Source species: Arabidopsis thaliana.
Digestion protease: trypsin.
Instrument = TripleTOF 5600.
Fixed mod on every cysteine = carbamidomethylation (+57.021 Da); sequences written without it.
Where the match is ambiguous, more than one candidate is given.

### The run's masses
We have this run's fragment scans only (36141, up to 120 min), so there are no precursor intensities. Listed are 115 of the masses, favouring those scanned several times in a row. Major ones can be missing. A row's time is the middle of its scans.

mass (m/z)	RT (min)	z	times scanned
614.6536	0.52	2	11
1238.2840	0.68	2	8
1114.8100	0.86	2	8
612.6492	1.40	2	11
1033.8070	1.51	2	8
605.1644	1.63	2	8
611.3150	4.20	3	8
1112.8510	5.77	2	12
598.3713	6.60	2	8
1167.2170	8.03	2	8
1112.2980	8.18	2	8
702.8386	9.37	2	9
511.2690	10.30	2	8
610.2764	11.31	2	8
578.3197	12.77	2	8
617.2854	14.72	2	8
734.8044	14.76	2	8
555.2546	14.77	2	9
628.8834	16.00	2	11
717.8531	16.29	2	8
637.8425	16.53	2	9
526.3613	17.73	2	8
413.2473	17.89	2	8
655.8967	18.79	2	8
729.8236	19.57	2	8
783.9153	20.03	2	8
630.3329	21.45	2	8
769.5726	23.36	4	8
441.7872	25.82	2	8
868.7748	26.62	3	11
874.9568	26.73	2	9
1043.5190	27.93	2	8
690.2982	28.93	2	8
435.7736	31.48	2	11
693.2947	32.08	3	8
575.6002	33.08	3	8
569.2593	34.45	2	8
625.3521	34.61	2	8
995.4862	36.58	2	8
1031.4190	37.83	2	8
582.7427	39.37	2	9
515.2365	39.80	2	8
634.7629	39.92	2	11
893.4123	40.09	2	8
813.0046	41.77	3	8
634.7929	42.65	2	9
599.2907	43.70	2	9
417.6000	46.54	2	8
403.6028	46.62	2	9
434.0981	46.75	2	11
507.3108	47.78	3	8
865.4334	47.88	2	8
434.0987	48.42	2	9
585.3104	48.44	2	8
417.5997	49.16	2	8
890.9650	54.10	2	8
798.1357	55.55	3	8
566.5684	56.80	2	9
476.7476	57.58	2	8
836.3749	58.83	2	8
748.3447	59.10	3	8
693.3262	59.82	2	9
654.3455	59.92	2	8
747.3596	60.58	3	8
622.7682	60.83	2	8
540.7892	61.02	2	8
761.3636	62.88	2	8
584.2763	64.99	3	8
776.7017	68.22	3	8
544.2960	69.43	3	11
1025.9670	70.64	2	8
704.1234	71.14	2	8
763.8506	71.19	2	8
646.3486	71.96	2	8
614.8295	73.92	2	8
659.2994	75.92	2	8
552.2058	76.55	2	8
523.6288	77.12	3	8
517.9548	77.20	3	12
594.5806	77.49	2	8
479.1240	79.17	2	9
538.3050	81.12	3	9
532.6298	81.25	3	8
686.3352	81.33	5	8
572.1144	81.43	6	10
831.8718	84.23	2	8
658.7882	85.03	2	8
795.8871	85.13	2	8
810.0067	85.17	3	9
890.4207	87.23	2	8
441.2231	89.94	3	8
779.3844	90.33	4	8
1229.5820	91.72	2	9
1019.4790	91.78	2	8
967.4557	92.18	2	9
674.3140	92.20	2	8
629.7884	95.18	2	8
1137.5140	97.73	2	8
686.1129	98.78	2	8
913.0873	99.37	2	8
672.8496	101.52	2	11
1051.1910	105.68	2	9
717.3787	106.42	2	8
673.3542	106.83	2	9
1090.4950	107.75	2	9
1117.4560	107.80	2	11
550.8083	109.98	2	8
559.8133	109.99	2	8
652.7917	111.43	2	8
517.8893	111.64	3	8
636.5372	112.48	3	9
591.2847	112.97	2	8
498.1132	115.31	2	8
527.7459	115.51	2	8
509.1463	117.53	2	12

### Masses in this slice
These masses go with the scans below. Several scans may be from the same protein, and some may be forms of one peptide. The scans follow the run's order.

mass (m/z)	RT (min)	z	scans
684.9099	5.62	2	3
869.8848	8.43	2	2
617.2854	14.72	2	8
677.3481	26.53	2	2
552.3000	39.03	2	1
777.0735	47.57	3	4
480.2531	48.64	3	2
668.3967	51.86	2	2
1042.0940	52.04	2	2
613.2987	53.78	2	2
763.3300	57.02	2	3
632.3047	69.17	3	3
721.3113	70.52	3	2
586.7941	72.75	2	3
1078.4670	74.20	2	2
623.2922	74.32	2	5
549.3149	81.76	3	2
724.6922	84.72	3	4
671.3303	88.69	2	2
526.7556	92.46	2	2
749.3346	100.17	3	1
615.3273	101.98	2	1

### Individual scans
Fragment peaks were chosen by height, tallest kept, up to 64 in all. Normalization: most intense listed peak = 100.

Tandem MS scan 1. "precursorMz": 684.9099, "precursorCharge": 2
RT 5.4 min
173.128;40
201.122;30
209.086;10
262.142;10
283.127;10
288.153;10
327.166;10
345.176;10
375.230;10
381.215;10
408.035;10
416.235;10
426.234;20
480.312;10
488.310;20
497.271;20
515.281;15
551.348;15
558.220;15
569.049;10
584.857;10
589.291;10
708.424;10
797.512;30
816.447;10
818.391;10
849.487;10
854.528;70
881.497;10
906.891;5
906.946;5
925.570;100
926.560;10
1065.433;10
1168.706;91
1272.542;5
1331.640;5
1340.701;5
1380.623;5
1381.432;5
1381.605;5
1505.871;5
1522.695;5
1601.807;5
Leading candidate: TVSGVAGPLVILDK
Assignment confidence: 99%
Peak labels: 173.128 a2, 201.122 b2, 262.142 y2, 288.153 b3, 327.166 b4-H2O, 345.176 b4, 375.230 y3, 426.234 b5-H2O, 488.310 y4, 497.271 b6-H2O, 515.281 b6, 584.857 y12²⁺, 797.512 y7, 854.528 y8, 881.497 b10, 925.570 y9, 1168.706 y12

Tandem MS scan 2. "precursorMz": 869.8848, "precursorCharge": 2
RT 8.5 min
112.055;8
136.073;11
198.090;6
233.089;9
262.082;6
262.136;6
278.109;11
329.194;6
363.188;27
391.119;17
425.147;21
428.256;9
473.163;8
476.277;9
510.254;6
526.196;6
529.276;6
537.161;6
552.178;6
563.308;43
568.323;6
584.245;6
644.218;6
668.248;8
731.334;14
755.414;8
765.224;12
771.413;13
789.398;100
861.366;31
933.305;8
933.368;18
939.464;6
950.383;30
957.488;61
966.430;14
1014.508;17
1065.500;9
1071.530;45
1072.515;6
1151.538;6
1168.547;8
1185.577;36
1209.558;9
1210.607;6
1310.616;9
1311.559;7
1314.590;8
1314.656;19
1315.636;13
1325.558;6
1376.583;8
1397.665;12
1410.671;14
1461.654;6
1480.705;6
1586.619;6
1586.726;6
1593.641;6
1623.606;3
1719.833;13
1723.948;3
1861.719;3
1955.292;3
Leading candidate: YNM[Oxidation]ENGGPAPESITDK
Assignment confidence: 99%
Peak labels: 136.073 imm. Y, 262.136 y2, 278.109 b2, 363.188 y3, 425.147 b3, 476.277 y4, 537.161 b4-NH3, 563.308 y5, 731.334 y14²⁺, 789.398 y7, 861.366 p-NH3²⁺, 939.464 y9-H2O, 950.383 b9, 957.488 y9, 1014.508 y10, 1071.530 y11, 1168.547 y12-NH3, 1185.577 y12, 1376.583 b13, 1461.654 y14

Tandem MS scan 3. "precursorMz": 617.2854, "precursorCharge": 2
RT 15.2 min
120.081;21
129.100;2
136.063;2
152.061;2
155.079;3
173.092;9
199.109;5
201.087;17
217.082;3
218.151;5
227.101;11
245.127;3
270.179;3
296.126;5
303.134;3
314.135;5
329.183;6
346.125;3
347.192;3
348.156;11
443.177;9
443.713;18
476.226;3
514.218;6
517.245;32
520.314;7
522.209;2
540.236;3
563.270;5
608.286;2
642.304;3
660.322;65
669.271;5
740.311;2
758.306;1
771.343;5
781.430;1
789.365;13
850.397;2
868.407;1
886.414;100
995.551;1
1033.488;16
Leading candidate: AEFPEPSEEAK
Assignment confidence: 99%
Peak labels: 120.081 imm. F, 173.092 a2, 199.109 internal PE-CO, 201.087 b2, 217.082 internal SE, 218.151 y2, 227.101 internal PE, 245.127 internal FP, 296.126 internal EPS-H2O, 314.135 internal EPS, 329.183 y3-H2O, 346.125 internal SEE, 347.192 y3, 348.156 b3, 443.177 internal EPSE, 443.713 y8²⁺, 514.218 internal PSEEA, 517.245 y9²⁺, 563.270 y5, 608.286 p-H2O²⁺, 642.304 y6-H2O, 660.322 y6, 669.271 internal PEPSEE, 789.365 y7, 868.407 y8-H2O, 886.414 y8, 1033.488 y9

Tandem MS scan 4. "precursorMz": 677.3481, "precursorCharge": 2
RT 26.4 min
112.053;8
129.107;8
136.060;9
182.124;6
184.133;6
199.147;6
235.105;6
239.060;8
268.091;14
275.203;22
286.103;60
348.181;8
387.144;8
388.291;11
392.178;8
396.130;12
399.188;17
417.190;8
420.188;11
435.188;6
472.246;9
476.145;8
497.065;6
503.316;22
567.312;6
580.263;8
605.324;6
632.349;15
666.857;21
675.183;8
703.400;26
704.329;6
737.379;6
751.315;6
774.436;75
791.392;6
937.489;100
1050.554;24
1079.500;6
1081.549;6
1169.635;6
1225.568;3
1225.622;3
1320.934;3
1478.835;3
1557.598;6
Leading candidate: DSTLYAAEDLKK
Assignment confidence: 99%
Peak labels: 235.105 internal YA, 275.203 y2, 286.103 b3-H2O, 388.291 y3, 399.188 b4-H2O, 417.190 b4, 435.188 internal YAAE, 503.316 y4, 567.312 y10-H2O²⁺, 580.263 b5, 632.349 y5, 703.400 y6, 704.329 b7-H2O, 774.436 y7, 937.489 y8, 1079.500 b10

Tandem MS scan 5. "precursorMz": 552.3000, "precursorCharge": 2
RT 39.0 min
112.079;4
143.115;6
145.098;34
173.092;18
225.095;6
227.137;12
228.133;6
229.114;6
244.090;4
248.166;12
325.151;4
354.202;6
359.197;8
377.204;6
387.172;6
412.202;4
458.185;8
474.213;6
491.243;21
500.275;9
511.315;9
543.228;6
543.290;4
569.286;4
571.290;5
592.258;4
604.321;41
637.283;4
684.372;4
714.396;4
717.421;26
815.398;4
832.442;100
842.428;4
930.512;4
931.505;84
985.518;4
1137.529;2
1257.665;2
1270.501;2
Leading candidate: TAVDLINETK
Assignment confidence: 99%
Peak labels: 145.098 a2, 173.092 b2, 228.133 internal IN, 359.197 y3-H2O, 377.204 y3, 474.213 y4-NH3, 491.243 y4, 500.275 b5, 543.290 p-H2O²⁺, 604.321 y5, 717.421 y6, 815.398 y7-NH3, 832.442 y7, 931.505 y8, 985.518 y9-NH3

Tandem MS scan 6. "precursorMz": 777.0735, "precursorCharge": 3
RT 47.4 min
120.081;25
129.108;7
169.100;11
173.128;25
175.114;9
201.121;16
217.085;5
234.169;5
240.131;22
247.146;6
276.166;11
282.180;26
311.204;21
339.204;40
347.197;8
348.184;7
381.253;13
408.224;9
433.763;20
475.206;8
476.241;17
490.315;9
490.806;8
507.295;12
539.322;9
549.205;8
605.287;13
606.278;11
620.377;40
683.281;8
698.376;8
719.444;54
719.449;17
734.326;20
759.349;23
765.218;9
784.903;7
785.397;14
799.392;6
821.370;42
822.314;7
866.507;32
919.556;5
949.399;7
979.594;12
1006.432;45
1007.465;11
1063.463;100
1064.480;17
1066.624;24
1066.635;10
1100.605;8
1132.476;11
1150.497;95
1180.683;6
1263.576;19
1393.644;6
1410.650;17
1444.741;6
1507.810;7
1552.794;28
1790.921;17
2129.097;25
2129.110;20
Leading candidate: TVPAAVPAIVFLSGGQSEEEATR
Assignment confidence: 99%
Peak labels: 120.081 imm. F, 173.128 a2, 201.121 b2, 276.166 y2, 282.180 internal PAI, 339.204 internal VPAA, 347.197 y3, 475.206 y8²⁺, 476.241 y4, 507.295 internal PAAVPA, 539.322 b6, 605.287 y5, 734.326 y6, 821.370 y7, 919.556 b10, 1006.432 y9, 1063.463 y10, 1066.635 b11, 1132.476 y11-H2O, 1150.497 y11, 1263.576 y12, 1393.644 y13-NH3, 1410.650 y13, 1790.921 y17, 2129.097 y21

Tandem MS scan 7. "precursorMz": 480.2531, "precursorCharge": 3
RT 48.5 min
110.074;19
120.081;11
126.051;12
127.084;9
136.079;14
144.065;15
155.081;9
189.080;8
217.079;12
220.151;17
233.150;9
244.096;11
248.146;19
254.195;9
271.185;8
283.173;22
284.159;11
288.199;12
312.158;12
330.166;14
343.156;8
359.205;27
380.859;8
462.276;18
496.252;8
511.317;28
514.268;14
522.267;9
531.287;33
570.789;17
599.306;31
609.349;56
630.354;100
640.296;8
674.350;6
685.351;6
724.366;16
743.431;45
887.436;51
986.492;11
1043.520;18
Leading candidate: AGIGPGVYDIHSPR
Assignment confidence: 99%
Peak labels: 359.205 y3, 522.267 y9²⁺, 570.789 y10²⁺, 599.306 y11²⁺, 609.349 y5, 724.366 y6, 887.436 y7, 986.492 y8, 1043.520 y9

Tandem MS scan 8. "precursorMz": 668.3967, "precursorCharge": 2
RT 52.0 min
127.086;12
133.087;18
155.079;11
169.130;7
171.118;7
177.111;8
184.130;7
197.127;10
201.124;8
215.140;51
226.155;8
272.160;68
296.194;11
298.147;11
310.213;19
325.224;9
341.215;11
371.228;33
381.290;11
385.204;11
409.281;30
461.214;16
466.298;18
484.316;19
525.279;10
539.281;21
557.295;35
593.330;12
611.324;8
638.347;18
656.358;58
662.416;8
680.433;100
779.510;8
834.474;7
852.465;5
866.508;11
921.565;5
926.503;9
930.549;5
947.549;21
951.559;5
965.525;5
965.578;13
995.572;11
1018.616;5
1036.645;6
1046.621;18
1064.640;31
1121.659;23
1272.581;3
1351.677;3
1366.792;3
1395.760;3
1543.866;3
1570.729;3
Leading candidate: ALGVDTVPVLVGPV
Assignment confidence: 99%
Peak labels: 197.127 y2-H2O, 201.124 internal TV, 215.140 y2, 272.160 y3, 310.213 internal PVL, 341.215 b4, 371.228 y4, 409.281 internal VPVL, 484.316 y5, 539.281 b6-H2O, 557.295 b6, 638.347 b7-H2O, 656.358 b7, 680.433 y7, 779.510 y8, 834.474 b9-H2O, 947.549 b10-H2O, 965.578 b10, 995.572 y10, 1036.645 a11, 1046.621 b11-H2O, 1064.640 b11, 1121.659 b12

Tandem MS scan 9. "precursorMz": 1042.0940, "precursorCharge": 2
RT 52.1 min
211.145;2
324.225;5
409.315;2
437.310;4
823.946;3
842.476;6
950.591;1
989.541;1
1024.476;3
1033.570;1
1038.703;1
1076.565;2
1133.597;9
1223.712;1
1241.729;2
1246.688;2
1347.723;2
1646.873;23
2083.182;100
Leading candidate: LPILPTTTIGSFPQTVELR
Assignment confidence: 99%
Peak labels: 211.145 b2, 324.225 b3, 409.315 a4, 437.310 b4, 823.946 y15²⁺, 842.476 y7, 950.591 b9, 989.541 y8, 1033.570 p-NH3²⁺, 1076.565 y9, 1133.597 y10, 1223.712 b12-H2O, 1241.729 b12, 1246.688 y11, 1347.723 y12, 1646.873 y15, 2083.182 p

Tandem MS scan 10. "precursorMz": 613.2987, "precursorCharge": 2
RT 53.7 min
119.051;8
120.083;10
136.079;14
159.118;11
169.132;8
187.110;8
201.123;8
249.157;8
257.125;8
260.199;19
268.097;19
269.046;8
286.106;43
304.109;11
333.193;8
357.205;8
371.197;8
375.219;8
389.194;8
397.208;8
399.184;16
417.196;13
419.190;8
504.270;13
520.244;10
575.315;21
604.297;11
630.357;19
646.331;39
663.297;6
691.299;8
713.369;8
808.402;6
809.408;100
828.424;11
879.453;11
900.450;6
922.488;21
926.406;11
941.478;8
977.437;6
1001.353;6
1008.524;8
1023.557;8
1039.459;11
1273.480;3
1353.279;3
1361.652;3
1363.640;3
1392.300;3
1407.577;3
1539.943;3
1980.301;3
Relative to scan 4, this peptide measures about 128.10 Da lighter. The peaks in common include scan 4's b4. Moved by the same mass: that scan's y3 to 260.199 (y2 here), y4 to 375.219 (y3 here), y6 to 575.315 (y5 here), y7 to 646.331 (y6 here), y8 to 809.408 (y7 here).
Leading candidate: DSTLYAAEDLK
Assignment confidence: 99%
Peak labels: 260.199 y2, 286.106 b3-H2O, 304.109 b3, 375.219 y3, 399.184 b4-H2O, 417.196 b4, 504.270 y4, 575.315 y5, 604.297 p-H2O²⁺, 646.331 y6, 809.408 y7, 922.488 y8

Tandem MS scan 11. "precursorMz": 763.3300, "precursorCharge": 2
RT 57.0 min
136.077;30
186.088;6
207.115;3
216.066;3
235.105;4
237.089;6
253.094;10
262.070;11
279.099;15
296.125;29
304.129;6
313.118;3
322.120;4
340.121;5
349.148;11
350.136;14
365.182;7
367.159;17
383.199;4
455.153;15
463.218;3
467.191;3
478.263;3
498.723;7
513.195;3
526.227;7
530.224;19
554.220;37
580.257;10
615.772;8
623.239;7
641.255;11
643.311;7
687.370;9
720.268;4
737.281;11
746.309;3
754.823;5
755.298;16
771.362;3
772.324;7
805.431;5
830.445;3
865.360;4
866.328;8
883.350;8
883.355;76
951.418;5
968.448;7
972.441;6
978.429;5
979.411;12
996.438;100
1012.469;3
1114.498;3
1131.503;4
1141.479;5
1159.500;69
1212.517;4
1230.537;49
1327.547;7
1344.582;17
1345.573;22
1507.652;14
Leading candidate: DHSDVSNQLYANY
Assignment confidence: 99%
Peak labels: 136.077 imm. Y, 186.088 internal AN, 253.094 b2, 279.099 y2-NH3, 296.125 y2, 340.121 b3, 349.148 y3-H2O, 350.136 y3-NH3, 367.159 y3, 455.153 b4, 498.723 b9²⁺, 513.195 y4-NH3, 526.227 a5, 530.224 y4, 554.220 b5, 580.257 b10²⁺, 615.772 b11²⁺, 623.239 b6-H2O, 641.255 b6, 643.311 y5, 737.281 b7-H2O, 754.823 p-NH3²⁺, 755.298 b7, 771.362 y6, 866.328 b8-NH3, 883.355 b8, 968.448 a9, 972.441 y8, 978.429 b9-H2O, 979.411 b9-NH3, 996.438 b9, 1131.503 a10, 1141.479 b10-H2O, 1159.500 b10, 1212.517 b11-H2O, 1230.537 b11, 1327.547 b12-NH3, 1344.582 b12

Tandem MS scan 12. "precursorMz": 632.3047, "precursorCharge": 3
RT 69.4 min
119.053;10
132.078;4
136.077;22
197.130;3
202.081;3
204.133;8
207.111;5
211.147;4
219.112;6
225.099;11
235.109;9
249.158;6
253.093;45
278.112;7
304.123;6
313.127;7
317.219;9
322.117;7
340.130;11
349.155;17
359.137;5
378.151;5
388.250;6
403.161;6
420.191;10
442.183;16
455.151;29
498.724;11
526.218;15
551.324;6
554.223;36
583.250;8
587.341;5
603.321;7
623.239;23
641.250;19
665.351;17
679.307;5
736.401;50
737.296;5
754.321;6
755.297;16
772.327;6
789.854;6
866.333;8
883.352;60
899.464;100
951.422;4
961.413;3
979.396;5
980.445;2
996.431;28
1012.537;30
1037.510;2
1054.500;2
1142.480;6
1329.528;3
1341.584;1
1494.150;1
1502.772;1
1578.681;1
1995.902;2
Compared with scan 11, the neutral mass is about 369.25 Da heavier. Recurring here: scan 11's b3, b4, b5, b6, b7, b8, b9 and b9²⁺. Shifted by that mass: that scan's y3 to 736.401 (y7 here), y4 to 899.464 (y8 here), y5 to 1012.537 (y9 here).
Leading candidate: DHSDVSNQLYANYAIGK
Assignment confidence: 99%
Peak labels: 136.077 imm. Y, 202.081 internal SN, 204.133 y2, 207.111 internal YA-CO, 225.099 a2, 235.109 internal YA, 253.093 b2, 278.112 internal NY, 317.219 y3, 322.117 b3-H2O, 340.130 b3, 378.151 b7²⁺, 388.250 y4, 420.191 internal ANYA, 442.183 b8²⁺, 455.151 b4, 498.724 b9²⁺, 551.324 y5, 554.223 b5, 623.239 b6-H2O, 641.250 b6, 665.351 y6, 736.401 y7, 737.296 b7-H2O, 754.321 b13²⁺, 755.297 b7, 789.854 b14²⁺, 866.333 b8-NH3, 883.352 b8, 899.464 y8, 979.396 b9-NH3, 996.431 b9, 1012.537 y9, 1142.480 b10-NH3, 1578.681 b14

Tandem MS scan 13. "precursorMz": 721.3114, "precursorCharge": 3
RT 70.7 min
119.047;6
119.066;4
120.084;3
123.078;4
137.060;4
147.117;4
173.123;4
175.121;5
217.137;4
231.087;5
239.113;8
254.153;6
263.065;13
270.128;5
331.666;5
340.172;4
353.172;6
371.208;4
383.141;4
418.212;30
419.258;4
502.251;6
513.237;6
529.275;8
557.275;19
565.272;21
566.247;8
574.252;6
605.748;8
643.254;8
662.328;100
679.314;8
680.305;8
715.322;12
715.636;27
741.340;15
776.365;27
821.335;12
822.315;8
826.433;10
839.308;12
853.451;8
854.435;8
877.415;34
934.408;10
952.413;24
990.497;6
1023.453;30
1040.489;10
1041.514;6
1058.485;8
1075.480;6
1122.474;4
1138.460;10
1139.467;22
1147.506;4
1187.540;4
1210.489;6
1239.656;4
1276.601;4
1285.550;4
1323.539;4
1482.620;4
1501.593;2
Leading candidate: RTTS[Phospho]EPSLADM[Oxidation]TNPFGGER
Assignment confidence: 55%
Could also be: RTT[Phospho]SEPSLADM[Oxidation]TNPFGGER (20%); RT[Phospho]TSEPSLADM[Oxidation]TNPFGGER (20%)
Positional isomers that this scan does not fully resolve.
Peak labels for the first candidate: 175.121 y1, 331.666 y6²⁺, 418.212 y4, 557.275 b5-H3PO4, 565.272 y5, 643.254 b11²⁺, 662.328 y6, 715.322 p-H2O³⁺, 715.636 p-NH3³⁺, 741.340 b7-H3PO4, 776.365 y7, 821.335 b7-H2O, 822.315 b7-NH3, 854.435 b8-H3PO4, 877.415 y8, 934.408 b8-H2O, 952.413 b8, 1023.453 b9, 1040.489 b10-H3PO4, 1075.480 y10-CH4SO, 1122.474 y10-NH3, 1138.460 b10, 1139.467 y10, 1187.540 b11-H3PO4, 1482.620 b13-H2O

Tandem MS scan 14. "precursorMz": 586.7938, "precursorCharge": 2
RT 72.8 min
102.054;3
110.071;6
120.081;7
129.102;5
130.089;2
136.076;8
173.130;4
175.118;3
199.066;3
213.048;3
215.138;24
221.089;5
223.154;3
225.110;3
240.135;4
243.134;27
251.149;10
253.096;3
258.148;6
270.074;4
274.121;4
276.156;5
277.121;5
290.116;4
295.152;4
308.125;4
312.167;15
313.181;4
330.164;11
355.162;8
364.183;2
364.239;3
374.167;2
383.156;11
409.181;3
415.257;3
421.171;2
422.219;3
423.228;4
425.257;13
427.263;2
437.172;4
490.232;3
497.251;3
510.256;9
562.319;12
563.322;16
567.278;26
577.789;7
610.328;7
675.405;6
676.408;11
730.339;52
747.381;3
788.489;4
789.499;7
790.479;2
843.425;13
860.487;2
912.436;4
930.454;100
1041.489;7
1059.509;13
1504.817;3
Leading candidate: LESIYGSFEK
Assignment confidence: 99%
Peak labels: 102.054 imm. E, 120.081 imm. F, 129.102 y1-H2O, 130.089 y1-NH3, 136.076 imm. Y, 215.138 a2, 243.134 b2, 258.148 y2-H2O, 276.156 y2, 277.121 internal FE, 290.116 internal YGS-H2O, 308.125 internal YGS, 330.164 b3, 421.171 internal GSFE, 422.219 y7²⁺, 423.228 y3, 510.256 y4, 567.278 y5, 577.789 p-H2O²⁺, 730.339 y6, 843.425 y7, 912.436 y8-H2O, 930.454 y8, 1041.489 y9-H2O, 1059.509 y9

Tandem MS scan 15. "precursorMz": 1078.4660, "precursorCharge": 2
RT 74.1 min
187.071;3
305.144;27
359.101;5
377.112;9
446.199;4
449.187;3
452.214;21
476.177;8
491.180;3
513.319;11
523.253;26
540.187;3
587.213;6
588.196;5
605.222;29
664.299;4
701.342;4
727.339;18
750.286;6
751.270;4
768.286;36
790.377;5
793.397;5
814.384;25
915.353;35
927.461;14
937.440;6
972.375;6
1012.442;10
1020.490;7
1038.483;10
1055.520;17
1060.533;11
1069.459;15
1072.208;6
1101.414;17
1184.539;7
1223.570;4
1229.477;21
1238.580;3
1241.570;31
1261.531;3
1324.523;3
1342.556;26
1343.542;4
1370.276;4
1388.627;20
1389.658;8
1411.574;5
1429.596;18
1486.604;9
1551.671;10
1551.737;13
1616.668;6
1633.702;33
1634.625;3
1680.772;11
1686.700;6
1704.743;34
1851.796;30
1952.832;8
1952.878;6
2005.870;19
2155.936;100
Leading candidate: NDM[Oxidation]VEYFGEQLSGFAFTAN
Assignment confidence: 99%
Peak labels: 187.071 y2-NH3, 305.144 y3, 359.101 b3-H2O, 377.112 b3, 452.214 y4, 476.177 b4, 491.180 internal DM[Oxidation]VE, 523.253 y5, 587.213 b5-H2O, 588.196 b5-NH3, 605.222 b5, 727.339 y7, 750.286 b6-H2O, 751.270 b6-NH3, 768.286 b6, 814.384 y8, 915.353 b7, 927.461 y9, 972.375 b8, 1038.483 y10-NH3, 1055.520 y10, 1069.459 p-H2O²⁺, 1101.414 b9, 1184.539 y11, 1223.570 y12-H2O, 1229.477 b10, 1241.570 y12, 1342.556 b11, 1388.627 y13, 1411.574 b12-H2O, 1429.596 b12, 1486.604 b13, 1551.737 y14, 1616.668 b14-NH3, 1633.702 b14, 1680.772 y15, 1686.700 b15-H2O, 1704.743 b15, 1851.796 b16, 1952.832 b17, 2005.870 b18-H2O, 2155.936 p

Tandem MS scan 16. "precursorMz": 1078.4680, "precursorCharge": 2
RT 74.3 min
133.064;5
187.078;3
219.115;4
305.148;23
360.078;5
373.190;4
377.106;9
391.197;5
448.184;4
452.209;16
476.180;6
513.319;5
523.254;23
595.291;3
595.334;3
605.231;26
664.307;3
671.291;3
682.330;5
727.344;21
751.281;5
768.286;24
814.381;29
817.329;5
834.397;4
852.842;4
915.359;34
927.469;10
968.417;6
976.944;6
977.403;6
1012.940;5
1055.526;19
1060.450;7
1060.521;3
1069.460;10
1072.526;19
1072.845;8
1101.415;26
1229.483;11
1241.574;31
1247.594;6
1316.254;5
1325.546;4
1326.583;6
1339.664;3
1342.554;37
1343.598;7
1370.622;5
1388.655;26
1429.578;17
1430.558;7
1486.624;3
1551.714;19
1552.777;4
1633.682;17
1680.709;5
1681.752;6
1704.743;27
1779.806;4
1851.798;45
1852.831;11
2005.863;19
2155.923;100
Same precursor as scan 15 and at about the same time. The peaks in common include that scan's y5, y7, y8, y9, y10, y12, y13 and y14.
Leading candidate: NDM[Oxidation]VEYFGEQLSGFAFTAN
Assignment confidence: 99%
Peak labels: 219.115 internal FA, 305.148 y3, 377.106 b3, 391.197 internal AFTA, 452.209 y4, 476.180 b4, 523.254 y5, 605.231 b5, 727.344 y7, 768.286 b6, 814.381 y8, 915.359 b7, 927.469 y9, 1055.526 y10, 1069.460 p-H2O²⁺, 1101.415 b9, 1229.483 b10, 1241.574 y12, 1325.546 b11-NH3, 1342.554 b11, 1370.622 y13-H2O, 1388.655 y13, 1429.578 b12, 1486.624 b13, 1551.714 y14, 1633.682 b14, 1704.743 b15, 1779.806 y16, 1851.798 b16, 2005.863 b18-H2O, 2155.923 p

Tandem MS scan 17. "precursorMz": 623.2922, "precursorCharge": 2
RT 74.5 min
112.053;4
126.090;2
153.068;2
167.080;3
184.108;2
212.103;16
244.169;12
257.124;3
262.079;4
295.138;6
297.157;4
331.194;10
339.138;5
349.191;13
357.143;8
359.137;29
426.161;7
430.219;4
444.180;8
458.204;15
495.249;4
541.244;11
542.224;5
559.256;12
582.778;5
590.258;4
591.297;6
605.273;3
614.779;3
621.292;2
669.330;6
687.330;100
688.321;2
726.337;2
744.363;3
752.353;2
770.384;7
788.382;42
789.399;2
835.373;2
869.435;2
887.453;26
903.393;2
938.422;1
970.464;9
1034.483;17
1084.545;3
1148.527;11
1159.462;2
Leading candidate: PNM[Oxidation]VTPGSDSPK
Assignment confidence: 99%
Peak labels: 184.108 a2, 212.103 b2, 244.169 y2, 295.138 b3-CH4SO, 331.194 y3, 357.143 internal PGSD, 359.137 b3, 458.204 b4, 541.244 b5-H2O, 542.224 b5-NH3, 559.256 b5, 591.297 p-CH4SO²⁺, 614.779 p-NH3²⁺, 669.330 y7-H2O, 687.330 y7, 788.382 y8, 869.435 y9-H2O, 887.453 y9, 938.422 b10-CH4SO, 1034.483 y10, 1148.527 y11

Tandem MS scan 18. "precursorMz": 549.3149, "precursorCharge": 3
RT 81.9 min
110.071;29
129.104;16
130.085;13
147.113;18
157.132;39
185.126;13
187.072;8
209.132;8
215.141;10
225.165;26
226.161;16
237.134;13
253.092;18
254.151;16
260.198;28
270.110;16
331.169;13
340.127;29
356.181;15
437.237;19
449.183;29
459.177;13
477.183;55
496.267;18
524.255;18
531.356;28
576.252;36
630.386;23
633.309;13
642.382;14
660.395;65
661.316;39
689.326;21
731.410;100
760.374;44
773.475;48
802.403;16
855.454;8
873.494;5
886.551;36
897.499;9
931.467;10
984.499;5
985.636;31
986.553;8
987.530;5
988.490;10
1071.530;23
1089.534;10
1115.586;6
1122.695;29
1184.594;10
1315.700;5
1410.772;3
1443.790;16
Leading candidate: ALSDHHVLLEGTLLK
Assignment confidence: 50%
Could also be: ALSDHHVILEGTLLK (50%)
I/L variants: identical fragment masses.
Peak labels for the first candidate: 110.071 imm. H, 129.104 y1-H2O, 130.085 y1-NH3, 147.113 y1, 157.132 a2, 185.126 b2, 187.072 internal EG, 215.141 internal TL, 237.134 internal HV, 253.092 internal DH, 254.151 b3-H2O, 260.198 y2, 340.127 internal SDH, 437.237 b8²⁺, 477.183 internal SDHH, 524.255 b5, 531.356 y5, 630.386 y11²⁺, 633.309 a6, 642.382 y6-H2O, 660.395 y6, 661.316 b6, 731.410 y13²⁺, 760.374 b7, 773.475 y7, 855.454 b8-H2O, 886.551 y8, 985.636 y9, 986.553 b9, 1115.586 b10, 1122.695 y10, 1443.790 y13-H2O

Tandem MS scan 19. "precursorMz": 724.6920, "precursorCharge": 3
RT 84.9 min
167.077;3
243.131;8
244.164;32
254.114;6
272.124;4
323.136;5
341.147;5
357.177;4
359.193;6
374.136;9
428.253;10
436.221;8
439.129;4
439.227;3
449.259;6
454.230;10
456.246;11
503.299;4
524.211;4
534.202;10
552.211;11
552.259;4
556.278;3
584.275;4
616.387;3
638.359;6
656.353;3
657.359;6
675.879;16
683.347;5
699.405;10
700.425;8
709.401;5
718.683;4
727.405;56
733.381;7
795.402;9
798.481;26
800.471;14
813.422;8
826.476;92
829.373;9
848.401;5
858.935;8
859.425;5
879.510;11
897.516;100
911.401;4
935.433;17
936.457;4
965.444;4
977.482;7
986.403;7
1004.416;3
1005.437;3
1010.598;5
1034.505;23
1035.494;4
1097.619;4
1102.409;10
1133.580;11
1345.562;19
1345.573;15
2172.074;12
Leading candidate: IENVPEM[Oxidation]PLVVSDSAEAVEK
Assignment confidence: 90%
Peak labels: 243.131 b2, 357.177 b3, 428.253 y4-H2O, 439.227 b4-NH3, 456.246 b4, 718.683 p-H2O³⁺, 733.381 y7, 829.373 b7, 848.401 y8, 858.935 y16²⁺, 935.433 y9, 1034.505 y10, 1133.580 y11, 2172.074 p

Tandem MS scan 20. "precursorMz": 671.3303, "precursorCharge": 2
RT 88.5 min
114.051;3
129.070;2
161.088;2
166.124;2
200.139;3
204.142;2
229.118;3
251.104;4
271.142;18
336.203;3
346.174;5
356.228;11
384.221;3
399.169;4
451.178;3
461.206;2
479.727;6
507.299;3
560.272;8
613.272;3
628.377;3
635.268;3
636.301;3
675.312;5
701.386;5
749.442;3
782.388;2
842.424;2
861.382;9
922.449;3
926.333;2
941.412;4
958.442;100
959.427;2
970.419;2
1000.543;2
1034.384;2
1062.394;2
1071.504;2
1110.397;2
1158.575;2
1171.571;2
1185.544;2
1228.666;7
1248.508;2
Leading candidate: VGNLPWDVDNGR
Assignment confidence: 99%
Peak labels: 271.142 b3, 356.228 a4, 384.221 b4, 461.206 y4, 479.727 y8²⁺, 560.272 y5, 613.272 y11-NH3²⁺, 675.312 y6, 782.388 b7, 861.382 y7, 941.412 y8-NH3, 958.442 y8, 1071.504 y9, 1185.544 y10

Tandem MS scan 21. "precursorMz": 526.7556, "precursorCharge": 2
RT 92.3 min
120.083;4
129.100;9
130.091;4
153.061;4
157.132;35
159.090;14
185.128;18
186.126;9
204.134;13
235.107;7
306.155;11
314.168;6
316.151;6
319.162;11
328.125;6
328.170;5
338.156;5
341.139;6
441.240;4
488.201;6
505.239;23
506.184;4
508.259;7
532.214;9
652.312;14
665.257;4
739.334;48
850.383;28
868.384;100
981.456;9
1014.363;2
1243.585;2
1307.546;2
Leading candidate: ALESFWDGK
Assignment confidence: 99%
Peak labels: 120.083 imm. F, 129.100 y1-H2O, 157.132 a2, 159.090 imm. W, 185.128 b2, 204.134 y2, 235.107 internal SF, 314.168 b3, 319.162 y3, 505.239 y4, 652.312 y5, 739.334 y6, 850.383 y7-H2O, 868.384 y7, 981.456 y8

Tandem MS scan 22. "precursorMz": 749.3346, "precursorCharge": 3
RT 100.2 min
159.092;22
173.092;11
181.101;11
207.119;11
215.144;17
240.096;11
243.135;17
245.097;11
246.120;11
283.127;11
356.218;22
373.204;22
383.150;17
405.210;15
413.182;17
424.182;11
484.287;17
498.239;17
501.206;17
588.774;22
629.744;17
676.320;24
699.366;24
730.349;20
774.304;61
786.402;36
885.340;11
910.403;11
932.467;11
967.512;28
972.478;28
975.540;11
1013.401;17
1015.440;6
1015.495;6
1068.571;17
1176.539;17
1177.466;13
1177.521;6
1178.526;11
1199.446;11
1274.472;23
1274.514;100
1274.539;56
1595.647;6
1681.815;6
Leading candidate: IELQSQSWPM[Oxidation]QQSFS[Phospho]PEK
Assignment confidence: 90%
Peak labels: 159.092 imm. W, 243.135 b2, 245.097 internal PM[Oxidation], 356.218 b3, 373.204 y3, 588.774 y10-H3PO4²⁺, 676.320 y6-H3PO4, 699.366 b6, 774.304 y6, 786.402 b7, 885.340 y7-NH3, 972.478 b8, 1013.401 y8-NH3, 1176.539 y10-H3PO4, 1177.466 y9, 1274.514 y10

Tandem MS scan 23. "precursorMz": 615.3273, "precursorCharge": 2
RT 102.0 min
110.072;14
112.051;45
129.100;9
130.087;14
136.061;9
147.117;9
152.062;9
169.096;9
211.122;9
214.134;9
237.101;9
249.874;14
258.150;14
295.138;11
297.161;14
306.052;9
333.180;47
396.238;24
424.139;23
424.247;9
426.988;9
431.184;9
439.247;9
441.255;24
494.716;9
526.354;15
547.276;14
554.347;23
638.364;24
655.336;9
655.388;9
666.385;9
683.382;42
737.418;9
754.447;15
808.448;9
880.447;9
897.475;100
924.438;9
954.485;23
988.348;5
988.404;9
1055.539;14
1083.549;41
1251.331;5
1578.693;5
Leading candidate: RGQVLEVDGEK
Assignment confidence: 99%
Peak labels: 130.087 y1-NH3, 333.180 y3, 431.184 y4-NH3, 441.255 b4, 547.276 y5, 554.347 b5, 655.388 a6, 683.382 b6, 880.447 b8-NH3, 897.475 b8, 954.485 b9, 1055.539 y10-H2O, 1083.549 b10

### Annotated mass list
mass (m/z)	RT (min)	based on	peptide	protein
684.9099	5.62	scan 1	TVSGVAGPLVILDK	VHA-B3 (or a close relative)
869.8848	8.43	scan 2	YNM[Oxidation]ENGGPAPESITDK	At1g23190 (or a close relative)
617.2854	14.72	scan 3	AEFPEPSEEAK	CP31A
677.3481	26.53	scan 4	DSTLYAAEDLKK	At3g58140
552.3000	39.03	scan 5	TAVDLINETK	MS1 (or a close relative)
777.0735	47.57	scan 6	TVPAAVPAIVFLSGGQSEEEATR	FBA8 (or a close relative)
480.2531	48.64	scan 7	AGIGPGVYDIHSPR	MS1 (or a close relative)
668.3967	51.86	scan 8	ALGVDTVPVLVGPV	MS1
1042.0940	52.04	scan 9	LPILPTTTIGSFPQTVELR	MS1 (or a close relative)
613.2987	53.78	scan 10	DSTLYAAEDLK	At3g58140
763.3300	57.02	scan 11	DHSDVSNQLYANY	VHA-B3 (or a close relative)
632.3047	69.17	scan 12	DHSDVSNQLYANYAIGK	VHA-B3 (or a close relative)
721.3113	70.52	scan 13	RTTS[Phospho]EPSLADM[Oxidation]TNPFGGER (site uncertain)	SNAP33
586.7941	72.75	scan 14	LESIYGSFEK	RPL4A (or a close relative)
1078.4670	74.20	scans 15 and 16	NDM[Oxidation]VEYFGEQLSGFAFTAN	MS1 (or a close relative)
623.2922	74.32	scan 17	PNM[Oxidation]VTPGSDSPK	FBA8 (or a close relative)
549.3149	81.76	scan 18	ALSDHHVLLEGTLLK (I or L uncertain)	FBA8 (or a close relative)
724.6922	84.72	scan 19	IENVPEM[Oxidation]PLVVSDSAEAVEK	RPL4A (or a close relative)
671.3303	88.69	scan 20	VGNLPWDVDNGR	CP31A
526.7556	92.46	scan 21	ALESFWDGK	MS1 (or a close relative)
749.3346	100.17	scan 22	IELQSQSWPM[Oxidation]QQSFS[Phospho]PEK	STY46
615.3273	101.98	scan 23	RGQVLEVDGEK	VHA-B3 (or a close relative)

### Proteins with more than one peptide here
- Scans 1, 11, 12 and 23: 4 peptides of V-type proton ATPase subunit B3 (VHA-B3, Q8W4E2). These scans cover residues 21-34, 55-65 and 391-407 of its 487 residues. Each could also come from a close relative.
- Scans 3 and 20: 2 peptides of 31 kDa ribonucleoprotein, chloroplastic (CP31A, Q04836). These scans cover residues 141-151 and 248-259 of its 329 residues.
- Scans 4 and 10: 2 peptides of Phenylalanine--tRNA ligase, chloroplastic/mitochondrial (At3g58140, Q94K73). These scans cover residues 217-228 of its 429 residues.
- Scans 5, 7, 8, 9, 15, 16 and 21: 6 peptides of 5-methyltetrahydropteroyltriglutamate--homocysteine methyltransferase 1 (MS1, O50008). These scans cover residues 20-28, 146-159, 333-342, 429-447, 494-512 and 691-704 of its 765 residues. 5 of the peptides could also come from a close relative.
- Scans 6, 17 and 18: 3 peptides of Fructose-bisphosphate aldolase 8, cytosolic (FBA8, Q9LF98). These scans cover residues 211-237 and 254-276 of its 358 residues. Each could also come from a close relative.
- Scans 14 and 19: 2 peptides of Large ribosomal subunit protein uL4z (RPL4A, Q9SF40). These scans cover residues 149-168 and 266-275 of its 406 residues. Each could also come from a close relative.